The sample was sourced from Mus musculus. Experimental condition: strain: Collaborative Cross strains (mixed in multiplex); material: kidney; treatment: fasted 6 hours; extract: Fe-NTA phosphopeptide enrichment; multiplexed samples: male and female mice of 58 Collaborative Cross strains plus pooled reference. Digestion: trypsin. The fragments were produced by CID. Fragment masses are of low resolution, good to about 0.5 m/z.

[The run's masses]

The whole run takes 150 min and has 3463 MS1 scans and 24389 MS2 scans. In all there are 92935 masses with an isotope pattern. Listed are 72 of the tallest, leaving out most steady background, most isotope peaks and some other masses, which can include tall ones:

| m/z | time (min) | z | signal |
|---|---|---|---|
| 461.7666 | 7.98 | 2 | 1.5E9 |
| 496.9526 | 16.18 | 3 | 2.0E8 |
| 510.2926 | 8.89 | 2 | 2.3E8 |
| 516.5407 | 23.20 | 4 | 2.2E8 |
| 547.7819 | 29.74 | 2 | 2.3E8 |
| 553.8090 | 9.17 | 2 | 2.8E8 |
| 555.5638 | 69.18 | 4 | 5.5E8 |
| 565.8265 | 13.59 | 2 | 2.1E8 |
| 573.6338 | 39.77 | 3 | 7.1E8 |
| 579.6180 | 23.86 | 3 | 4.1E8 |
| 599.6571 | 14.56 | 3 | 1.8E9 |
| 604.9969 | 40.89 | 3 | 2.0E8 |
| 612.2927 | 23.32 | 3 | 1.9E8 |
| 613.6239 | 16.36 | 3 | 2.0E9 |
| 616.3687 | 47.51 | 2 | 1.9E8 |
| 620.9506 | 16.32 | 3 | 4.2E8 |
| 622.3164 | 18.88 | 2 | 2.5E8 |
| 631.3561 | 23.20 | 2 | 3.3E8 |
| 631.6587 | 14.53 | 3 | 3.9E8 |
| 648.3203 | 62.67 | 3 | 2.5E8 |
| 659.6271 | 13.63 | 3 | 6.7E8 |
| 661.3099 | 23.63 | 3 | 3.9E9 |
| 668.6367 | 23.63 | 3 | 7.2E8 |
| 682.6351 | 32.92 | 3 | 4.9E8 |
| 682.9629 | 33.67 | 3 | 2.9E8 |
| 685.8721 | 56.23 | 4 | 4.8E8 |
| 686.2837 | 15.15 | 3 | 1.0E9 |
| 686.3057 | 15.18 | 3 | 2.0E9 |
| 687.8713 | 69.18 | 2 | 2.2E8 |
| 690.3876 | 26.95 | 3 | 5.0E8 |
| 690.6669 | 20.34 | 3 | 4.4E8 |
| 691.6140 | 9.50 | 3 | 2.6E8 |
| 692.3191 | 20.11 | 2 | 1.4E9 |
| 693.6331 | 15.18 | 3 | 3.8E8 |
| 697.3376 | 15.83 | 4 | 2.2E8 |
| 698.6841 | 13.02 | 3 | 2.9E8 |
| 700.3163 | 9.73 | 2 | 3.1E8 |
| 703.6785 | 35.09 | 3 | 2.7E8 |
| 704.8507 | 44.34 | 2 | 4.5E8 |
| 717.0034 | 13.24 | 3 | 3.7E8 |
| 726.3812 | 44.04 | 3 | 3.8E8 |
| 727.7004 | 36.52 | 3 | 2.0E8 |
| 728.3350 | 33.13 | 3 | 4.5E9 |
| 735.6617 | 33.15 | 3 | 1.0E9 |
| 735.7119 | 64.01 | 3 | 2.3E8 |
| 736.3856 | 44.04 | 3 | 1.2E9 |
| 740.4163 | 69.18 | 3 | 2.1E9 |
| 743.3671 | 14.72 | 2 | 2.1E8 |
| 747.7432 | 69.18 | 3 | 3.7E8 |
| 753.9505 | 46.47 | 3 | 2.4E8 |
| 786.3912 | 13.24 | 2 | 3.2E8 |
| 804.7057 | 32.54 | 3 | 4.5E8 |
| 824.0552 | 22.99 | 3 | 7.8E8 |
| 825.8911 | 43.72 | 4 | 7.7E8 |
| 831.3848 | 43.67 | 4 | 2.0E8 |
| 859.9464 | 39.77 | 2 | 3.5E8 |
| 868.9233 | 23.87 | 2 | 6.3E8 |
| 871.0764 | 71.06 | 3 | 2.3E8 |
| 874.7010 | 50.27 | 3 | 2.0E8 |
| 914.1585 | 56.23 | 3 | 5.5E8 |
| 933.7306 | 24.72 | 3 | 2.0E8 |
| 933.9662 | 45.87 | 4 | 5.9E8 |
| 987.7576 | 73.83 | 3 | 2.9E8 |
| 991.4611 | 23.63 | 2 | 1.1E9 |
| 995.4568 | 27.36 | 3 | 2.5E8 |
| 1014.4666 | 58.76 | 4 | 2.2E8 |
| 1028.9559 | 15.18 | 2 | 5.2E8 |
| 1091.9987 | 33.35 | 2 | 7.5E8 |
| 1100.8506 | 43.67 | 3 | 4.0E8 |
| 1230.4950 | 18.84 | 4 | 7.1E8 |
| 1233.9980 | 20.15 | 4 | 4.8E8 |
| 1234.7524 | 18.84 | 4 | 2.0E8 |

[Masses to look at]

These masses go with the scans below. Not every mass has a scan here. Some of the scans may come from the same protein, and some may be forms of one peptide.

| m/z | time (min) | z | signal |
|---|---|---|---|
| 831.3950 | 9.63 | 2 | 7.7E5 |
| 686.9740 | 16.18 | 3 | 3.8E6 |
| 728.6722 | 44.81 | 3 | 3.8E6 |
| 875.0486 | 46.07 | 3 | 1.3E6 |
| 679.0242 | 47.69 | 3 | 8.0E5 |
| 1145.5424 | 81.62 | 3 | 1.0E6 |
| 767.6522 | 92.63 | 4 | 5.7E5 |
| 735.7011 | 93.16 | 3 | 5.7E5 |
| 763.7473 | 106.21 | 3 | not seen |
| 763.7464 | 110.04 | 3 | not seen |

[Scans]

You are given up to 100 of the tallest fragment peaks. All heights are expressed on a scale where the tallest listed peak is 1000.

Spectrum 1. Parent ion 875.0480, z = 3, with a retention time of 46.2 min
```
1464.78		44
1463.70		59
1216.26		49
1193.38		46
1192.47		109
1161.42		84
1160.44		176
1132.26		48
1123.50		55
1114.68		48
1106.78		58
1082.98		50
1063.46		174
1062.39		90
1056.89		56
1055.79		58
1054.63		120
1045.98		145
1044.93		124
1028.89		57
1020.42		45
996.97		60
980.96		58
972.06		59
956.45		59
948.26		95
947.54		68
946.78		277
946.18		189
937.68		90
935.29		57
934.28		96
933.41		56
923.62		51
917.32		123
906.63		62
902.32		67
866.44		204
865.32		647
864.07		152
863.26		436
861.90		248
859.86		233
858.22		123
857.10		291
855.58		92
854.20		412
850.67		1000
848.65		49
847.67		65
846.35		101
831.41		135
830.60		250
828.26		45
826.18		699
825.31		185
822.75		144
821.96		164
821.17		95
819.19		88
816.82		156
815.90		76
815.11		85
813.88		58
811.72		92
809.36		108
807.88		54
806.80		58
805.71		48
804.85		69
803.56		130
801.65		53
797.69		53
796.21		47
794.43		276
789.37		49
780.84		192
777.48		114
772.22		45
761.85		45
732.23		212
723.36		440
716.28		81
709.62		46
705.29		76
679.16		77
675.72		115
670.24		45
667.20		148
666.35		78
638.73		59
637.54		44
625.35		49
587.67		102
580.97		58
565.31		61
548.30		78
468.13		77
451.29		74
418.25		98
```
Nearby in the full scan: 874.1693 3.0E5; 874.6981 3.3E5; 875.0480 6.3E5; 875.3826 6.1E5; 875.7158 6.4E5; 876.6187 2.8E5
Top hit: [+304.2071]-DC[+57.0215]VDAPTEGTLNENAS[+79.9663]FGDAR (firm, 99%)
Ion assignments: 418.25: y4; 565.31: y5; 732.23: y6; 917.32: y8; 1160.44: y10; 716.28: y13 2+; 794.43: b4; 865.32: b5; 1063.46: b7; 1192.47: b8; 675.72: b10 2+; 1463.70: b11; 789.37: b12 2+; 854.20: b13 2+; 705.29: y7-H3PO4; 1062.39: y10-H3PO4; 638.73: y12-H3PO4 2+; 723.36: b11-H2O 2+; 980.96: b16-H3PO4 2+; 1054.63: b17-H3PO4 2+; 1082.98: b18-H3PO4 2+; 866.44: b5 M+1; 1161.42: y10 M+1; 1193.38: b8 M+1; 1464.78: b11 M+1

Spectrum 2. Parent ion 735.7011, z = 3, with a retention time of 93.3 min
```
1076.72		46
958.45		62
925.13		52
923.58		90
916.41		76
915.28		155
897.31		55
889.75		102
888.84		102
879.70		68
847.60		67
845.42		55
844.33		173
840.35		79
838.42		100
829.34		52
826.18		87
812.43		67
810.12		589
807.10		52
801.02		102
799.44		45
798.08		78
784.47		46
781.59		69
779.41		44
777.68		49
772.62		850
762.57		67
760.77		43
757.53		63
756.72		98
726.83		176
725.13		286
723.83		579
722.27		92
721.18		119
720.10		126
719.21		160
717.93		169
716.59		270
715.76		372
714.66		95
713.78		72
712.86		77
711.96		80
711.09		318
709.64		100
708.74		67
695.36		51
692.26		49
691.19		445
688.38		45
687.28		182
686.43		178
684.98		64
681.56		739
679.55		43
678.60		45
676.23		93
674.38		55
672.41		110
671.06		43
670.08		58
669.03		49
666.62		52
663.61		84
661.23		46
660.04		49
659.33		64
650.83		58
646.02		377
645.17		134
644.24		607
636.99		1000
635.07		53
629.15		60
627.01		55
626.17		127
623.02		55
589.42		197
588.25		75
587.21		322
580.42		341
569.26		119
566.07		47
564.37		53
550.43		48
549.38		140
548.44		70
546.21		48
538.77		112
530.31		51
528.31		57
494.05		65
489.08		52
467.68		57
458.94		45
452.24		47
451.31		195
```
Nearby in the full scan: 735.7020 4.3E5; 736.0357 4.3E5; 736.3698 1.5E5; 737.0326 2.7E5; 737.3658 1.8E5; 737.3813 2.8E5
Top hit: [+304.2071]-NMPSLSAATLASLGGTS[+79.9663]SR (tentative, 50%); alternatively [+304.2071]-NMPSLSAATLASLGGTSS[+79.9663]R (tentative, 45%); alternatively [+304.2071]-NMPSLSAATLASLGGT[+79.9663]SSR (speculative, 5%)
Ion assignments, assuming the first: 530.31: y4; 587.21: y5; 644.24: y6; 844.33: y8; 915.28: y9; 847.60: b5; 589.42: b9 2+; 646.02: b10 2+; 681.56: b11 2+; 725.13: b12 2+; 810.12: b14 2+; 838.42: b15 2+; 888.84: b16 2+; 569.26: y5-H2O; 546.21: y6-H3PO4; 626.17: y6-H2O; 659.33: y7-H3PO4; 580.42: b9-H2O 2+; 672.41: b11-H2O 2+; 772.62: b13-H2O 2+; 801.02: b14-H2O 2+; 923.58: b17-H3PO4 2+; 588.25: y5 M+1; 627.01: y6-H2O M+1; 645.17: y6 M+1; 845.42: y8 M+1

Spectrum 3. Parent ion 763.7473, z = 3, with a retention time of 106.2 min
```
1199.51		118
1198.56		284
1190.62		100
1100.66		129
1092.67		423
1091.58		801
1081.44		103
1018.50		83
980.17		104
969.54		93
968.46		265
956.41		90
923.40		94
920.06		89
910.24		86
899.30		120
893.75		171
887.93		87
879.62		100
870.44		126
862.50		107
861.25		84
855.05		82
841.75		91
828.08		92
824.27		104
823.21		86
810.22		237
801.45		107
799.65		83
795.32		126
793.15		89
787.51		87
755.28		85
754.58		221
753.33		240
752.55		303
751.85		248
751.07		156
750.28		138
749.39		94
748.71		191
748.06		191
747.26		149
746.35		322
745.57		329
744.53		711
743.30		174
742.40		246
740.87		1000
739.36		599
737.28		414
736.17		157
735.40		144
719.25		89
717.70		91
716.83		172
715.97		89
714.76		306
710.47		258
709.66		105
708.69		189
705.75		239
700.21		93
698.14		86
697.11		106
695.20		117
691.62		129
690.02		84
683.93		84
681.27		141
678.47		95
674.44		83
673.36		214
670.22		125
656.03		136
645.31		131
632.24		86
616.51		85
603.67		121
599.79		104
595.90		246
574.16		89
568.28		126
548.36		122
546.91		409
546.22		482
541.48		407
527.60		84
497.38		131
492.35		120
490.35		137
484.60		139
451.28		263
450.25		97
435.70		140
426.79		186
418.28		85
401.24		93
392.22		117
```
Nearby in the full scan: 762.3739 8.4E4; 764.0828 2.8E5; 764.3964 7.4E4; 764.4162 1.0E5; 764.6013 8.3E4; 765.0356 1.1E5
Top hit: [+304.2071]-IS[+79.9663]SVQSIVPALEIANAHR (tentative, 60%); alternatively [+304.2071]-ISS[+79.9663]VQSIVPALEIANAHR (speculative, 35%)
Ion assignments, assuming the first: 568.28: y5; 681.27: y6; 810.22: y7; 923.40: y8; 1091.58: y10; 546.22: y10 2+; 1190.62: y11; 595.90: y11 2+; 418.28: b1; 899.30: b5; 1198.56: b8; 683.93: b10 2+; 740.87: b11 2+; 673.36: b4-H3PO4; 801.45: b5-H3PO4; 968.46: b6-H2O; 1100.66: b8-H3PO4; 674.44: b4-H3PO4 M+1; 969.54: b6-H2O M+1; 1092.67: y10 M+1; 1199.51: b8 M+1

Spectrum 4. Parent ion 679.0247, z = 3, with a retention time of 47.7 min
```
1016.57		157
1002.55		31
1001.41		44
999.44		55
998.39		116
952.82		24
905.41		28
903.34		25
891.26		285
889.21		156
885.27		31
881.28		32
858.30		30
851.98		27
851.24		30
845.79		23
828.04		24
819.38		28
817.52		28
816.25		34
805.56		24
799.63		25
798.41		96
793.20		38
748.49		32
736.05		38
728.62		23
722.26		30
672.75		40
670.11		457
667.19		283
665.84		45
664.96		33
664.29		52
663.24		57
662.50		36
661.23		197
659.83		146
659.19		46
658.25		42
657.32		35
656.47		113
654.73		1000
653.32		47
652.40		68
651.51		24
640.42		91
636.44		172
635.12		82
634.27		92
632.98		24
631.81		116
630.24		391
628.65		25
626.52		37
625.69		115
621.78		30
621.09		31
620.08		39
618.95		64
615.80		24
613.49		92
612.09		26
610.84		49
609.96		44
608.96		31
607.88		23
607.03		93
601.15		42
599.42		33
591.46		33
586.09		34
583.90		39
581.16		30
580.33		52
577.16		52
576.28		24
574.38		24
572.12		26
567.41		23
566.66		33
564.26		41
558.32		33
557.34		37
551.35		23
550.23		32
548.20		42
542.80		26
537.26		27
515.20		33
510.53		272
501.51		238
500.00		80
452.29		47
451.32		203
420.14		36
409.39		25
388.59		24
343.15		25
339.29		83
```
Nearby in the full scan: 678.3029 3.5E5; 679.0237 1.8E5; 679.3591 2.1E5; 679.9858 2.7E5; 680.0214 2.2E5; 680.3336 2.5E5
Top hit: [+304.2071]-SSAS[+79.9663]VSLPSGTPEK[+304.2071] (tentative, 45%); alternatively [+304.2071]-SS[+79.9663]ASVSLPSGTPEK[+304.2071] (speculative, 35%); alternatively [+304.2071]-S[+79.9663]SASVSLPSGTPEK[+304.2071] (speculative, 15%)
Ion assignments, assuming the first: 451.32: y1; 339.29: y3 2+; 510.53: y7 2+; 659.83: y10 2+; 550.23: b3; 903.34: b6; 1016.57: b7; 501.51: y7-H2O 2+; 798.41: b5-H2O; 998.39: b7-H2O; 452.29: y1 M+1; 999.44: b7-H2O M+1

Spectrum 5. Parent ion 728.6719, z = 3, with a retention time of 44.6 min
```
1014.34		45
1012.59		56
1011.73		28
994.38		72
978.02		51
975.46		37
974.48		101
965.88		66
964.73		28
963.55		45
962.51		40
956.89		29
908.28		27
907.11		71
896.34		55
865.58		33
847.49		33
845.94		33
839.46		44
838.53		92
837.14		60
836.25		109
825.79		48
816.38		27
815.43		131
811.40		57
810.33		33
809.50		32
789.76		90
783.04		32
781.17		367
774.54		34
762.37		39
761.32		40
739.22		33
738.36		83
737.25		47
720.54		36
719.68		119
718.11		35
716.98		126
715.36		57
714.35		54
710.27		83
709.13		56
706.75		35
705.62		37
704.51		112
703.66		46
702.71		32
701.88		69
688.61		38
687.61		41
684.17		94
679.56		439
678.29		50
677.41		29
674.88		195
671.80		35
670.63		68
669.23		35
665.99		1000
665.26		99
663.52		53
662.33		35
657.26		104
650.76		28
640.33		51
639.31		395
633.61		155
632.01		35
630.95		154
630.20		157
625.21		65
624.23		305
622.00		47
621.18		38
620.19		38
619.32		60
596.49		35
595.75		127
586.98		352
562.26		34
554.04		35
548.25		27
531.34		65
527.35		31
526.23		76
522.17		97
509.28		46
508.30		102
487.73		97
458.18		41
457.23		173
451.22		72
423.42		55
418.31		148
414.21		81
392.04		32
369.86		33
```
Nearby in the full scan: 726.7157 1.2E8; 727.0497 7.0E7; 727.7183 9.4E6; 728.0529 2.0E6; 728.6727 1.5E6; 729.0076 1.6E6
Top hit: [+304.2071]-LPATSAESESAVIS[+79.9663]DGEH (firm, 98%)
Ion assignments: 457.23: y4; 624.23: y5; 737.25: y6; 836.25: y7; 994.38: y9; 418.31: b1; 774.54: b5; 974.48: b7; 595.75: b9 2+; 674.88: b11 2+; 781.17: b13 2+; 526.23: y5-H3PO4; 738.36: y7-H3PO4; 586.98: b9-H2O 2+; 665.99: b11-H2O 2+; 815.43: b14-H3PO4 2+; 639.31: b10 2+ or y6-H3PO4; 458.18: y4 M+1; 527.35: y5-H3PO4 M+1; 625.21: y5 M+1; 739.22: y7-H3PO4 M+1; 837.14: y7 M+1; 975.46: b7 M+1

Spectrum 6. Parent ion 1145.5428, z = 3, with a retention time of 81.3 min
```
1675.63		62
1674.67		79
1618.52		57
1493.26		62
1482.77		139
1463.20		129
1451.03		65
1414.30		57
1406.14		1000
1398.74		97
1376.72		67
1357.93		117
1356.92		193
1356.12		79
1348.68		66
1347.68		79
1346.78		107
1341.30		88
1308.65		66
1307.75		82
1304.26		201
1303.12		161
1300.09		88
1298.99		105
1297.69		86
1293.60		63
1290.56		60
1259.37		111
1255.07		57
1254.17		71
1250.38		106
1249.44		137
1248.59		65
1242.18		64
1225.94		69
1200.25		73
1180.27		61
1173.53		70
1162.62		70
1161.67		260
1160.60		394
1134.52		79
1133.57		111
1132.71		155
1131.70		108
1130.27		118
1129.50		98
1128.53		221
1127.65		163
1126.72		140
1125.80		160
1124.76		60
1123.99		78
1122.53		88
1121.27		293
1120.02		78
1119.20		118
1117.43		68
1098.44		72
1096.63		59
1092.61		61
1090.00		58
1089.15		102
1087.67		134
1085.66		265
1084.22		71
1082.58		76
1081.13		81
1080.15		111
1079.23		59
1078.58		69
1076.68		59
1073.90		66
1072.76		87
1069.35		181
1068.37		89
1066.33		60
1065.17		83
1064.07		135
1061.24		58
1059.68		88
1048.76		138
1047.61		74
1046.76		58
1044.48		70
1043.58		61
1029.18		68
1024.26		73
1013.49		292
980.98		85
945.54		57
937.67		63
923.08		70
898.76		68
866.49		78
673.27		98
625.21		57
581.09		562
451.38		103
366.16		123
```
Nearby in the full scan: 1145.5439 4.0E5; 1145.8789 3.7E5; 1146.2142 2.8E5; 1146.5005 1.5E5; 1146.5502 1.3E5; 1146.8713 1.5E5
Top hit: [+304.2071]-ASNS[+79.9663]PEQSSC[+57.0215]LEGLDSEVPGPTEDLK[+304.2071] (fair, 75%); alternatively [+304.2071]-AS[+79.9663]NSPEQSSC[+57.0215]LEGLDSEVPGPTEDLK[+304.2071] (speculative, 10%); alternatively something unlisted (speculative, 15%)
Ion assignments, assuming the first: 451.38: y1; 1160.60: y8; 581.09: y8 2+; 945.54: y15 2+; 1125.80: y18 2+; 1297.69: y21 2+; 1098.44: b7; 1674.67: b12; 866.49: b13 2+; 923.08: b14 2+; 1087.67: b8-H3PO4; 1161.67: y8 M+1; 1675.63: b12 M+1

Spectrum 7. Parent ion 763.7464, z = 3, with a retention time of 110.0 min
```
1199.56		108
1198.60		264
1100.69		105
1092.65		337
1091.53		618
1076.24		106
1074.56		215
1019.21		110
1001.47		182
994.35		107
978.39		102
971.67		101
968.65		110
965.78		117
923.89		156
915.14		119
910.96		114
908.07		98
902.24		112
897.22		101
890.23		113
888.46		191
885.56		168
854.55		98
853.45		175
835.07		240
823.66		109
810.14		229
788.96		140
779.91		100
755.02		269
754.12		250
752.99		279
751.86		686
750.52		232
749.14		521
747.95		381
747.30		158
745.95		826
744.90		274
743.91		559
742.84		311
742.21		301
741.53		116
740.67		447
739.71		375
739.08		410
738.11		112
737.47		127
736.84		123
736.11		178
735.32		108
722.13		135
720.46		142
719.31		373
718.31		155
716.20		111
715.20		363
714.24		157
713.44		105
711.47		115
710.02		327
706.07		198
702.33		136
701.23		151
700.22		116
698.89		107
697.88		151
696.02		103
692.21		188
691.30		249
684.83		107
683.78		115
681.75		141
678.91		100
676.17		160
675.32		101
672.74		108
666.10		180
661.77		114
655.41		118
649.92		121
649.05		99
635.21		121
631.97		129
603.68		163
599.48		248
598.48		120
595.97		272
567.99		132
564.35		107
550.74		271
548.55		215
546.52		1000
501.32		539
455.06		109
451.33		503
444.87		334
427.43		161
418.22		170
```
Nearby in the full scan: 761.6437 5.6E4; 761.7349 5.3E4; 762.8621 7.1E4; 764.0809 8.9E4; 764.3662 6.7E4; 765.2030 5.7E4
Top hit: [+304.2071]-IS[+79.9663]SVQSIVPALEIANAHR (tentative, 40%); alternatively [+304.2071]-ISS[+79.9663]VQSIVPALEIANAHR (speculative, 35%); alternatively [+304.2071]-ISSVQS[+79.9663]IVPALEIANAHR (speculative, 25%)
Ion assignments, assuming the first: 1091.53: y10; 546.52: y10 2+; 595.97: y11 2+; 696.02: y13 2+; 418.22: b1; 1198.60: b8; 740.67: b11 2+; 897.22: b14 2+; 1100.69: b8-H3PO4; 599.48: b9-H3PO4 2+; 1092.65: y10 M+1; 1199.56: b8 M+1

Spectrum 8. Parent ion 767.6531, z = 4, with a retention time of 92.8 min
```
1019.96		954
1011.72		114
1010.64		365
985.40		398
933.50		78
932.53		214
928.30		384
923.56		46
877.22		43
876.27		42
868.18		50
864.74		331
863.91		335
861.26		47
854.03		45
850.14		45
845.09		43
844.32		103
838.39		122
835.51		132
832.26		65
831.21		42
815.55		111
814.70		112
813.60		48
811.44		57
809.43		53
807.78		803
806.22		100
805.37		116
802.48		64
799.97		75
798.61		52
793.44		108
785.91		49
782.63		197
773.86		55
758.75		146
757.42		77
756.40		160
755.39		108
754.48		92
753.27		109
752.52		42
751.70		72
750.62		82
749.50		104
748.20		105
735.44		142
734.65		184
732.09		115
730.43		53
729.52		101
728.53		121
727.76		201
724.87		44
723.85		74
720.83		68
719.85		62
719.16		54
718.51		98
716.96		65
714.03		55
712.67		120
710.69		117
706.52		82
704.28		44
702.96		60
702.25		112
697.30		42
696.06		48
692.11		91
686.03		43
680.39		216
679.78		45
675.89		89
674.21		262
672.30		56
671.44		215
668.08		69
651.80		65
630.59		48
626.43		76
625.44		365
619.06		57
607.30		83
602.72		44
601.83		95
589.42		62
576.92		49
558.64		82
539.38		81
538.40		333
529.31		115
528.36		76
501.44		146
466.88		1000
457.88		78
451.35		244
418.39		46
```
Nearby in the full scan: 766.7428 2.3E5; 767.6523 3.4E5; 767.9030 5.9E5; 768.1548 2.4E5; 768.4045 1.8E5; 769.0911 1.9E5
Top hit: [+304.2071]-SHPPANFFGSGPILQNS[+79.9663]PPLSSK[+304.2071] (firm, 99%)
Ion assignments: 451.35: y1; 538.40: y2; 625.44: y3; 835.51: y5; 932.53: y6; 466.88: y6 2+; 529.31: b2; 601.83: b8 2+; 807.78: b13 2+; 863.91: b14 2+; 928.30: b15 2+; 985.40: b16 2+; 1019.96: b17-H3PO4 2+; 539.38: y2 M+1

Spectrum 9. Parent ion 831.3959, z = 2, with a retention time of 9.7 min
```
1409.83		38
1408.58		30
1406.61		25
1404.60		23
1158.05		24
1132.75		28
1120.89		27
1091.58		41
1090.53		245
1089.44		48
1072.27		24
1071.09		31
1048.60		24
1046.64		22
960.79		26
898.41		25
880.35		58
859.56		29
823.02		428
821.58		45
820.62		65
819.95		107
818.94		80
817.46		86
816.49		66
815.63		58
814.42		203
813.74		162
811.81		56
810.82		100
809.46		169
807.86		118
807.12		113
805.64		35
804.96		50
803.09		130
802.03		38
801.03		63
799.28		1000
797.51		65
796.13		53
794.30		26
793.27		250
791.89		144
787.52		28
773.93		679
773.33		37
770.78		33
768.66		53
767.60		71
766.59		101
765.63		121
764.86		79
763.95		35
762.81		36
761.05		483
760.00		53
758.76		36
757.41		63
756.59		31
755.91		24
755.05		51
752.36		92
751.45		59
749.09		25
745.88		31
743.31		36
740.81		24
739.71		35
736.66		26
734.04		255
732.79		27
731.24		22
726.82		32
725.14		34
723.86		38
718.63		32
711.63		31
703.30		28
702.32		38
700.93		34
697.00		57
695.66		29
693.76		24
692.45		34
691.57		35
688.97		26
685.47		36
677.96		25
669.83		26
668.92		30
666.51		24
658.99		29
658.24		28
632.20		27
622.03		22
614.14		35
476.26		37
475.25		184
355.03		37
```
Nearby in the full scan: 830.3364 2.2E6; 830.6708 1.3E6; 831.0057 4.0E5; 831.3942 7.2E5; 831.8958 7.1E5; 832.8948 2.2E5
Top hit: unidentified

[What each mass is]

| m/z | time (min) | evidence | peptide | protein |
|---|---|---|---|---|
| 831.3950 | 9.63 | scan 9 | unknown | - |
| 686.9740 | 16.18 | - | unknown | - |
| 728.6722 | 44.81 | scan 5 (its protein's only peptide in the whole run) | [+304.2071]-LPATSAESESAVIS[+79.9663]DGEH | Hmgcs1 (rests on one peptide) |
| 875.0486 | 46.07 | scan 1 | [+304.2071]-DC[+57.0215]VDAPTEGTLNENAS[+79.9663]FGDAR | Slc43a1 |
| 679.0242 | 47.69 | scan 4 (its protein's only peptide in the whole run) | [+304.2071]-SSAS[+79.9663]VSLPSGTPEK[+304.2071] (site uncertain) | Uncharacterized protein (Q99PL9) (rests on one peptide) |
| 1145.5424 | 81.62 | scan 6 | [+304.2071]-ASNS[+79.9663]PEQSSC[+57.0215]LEGLDSEVPGPTEDLK[+304.2071] (site uncertain) | Lrrfip1 |
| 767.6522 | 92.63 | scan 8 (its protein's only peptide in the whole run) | [+304.2071]-SHPPANFFGSGPILQNS[+79.9663]PPLSSK[+304.2071] | Tacc1 (rests on one peptide) |
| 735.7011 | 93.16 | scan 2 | [+304.2071]-NMPSLSAATLASLGGTS[+79.9663]SR (site uncertain) | Lrrfip1 |
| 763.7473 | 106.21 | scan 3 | [+304.2071]-IS[+79.9663]SVQSIVPALEIANAHR (site uncertain) | Hspd1 |
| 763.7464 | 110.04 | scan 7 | [+304.2071]-IS[+79.9663]SVQSIVPALEIANAHR (site uncertain) | Hspd1 |

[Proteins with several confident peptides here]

- Scans 2 and 6: 2 peptides of Leucine-rich repeat flightless-interacting protein 1 (Lrrfip1, Q3UZ39). These scans cover residues 67-85 and 345-370 of its 729 residues.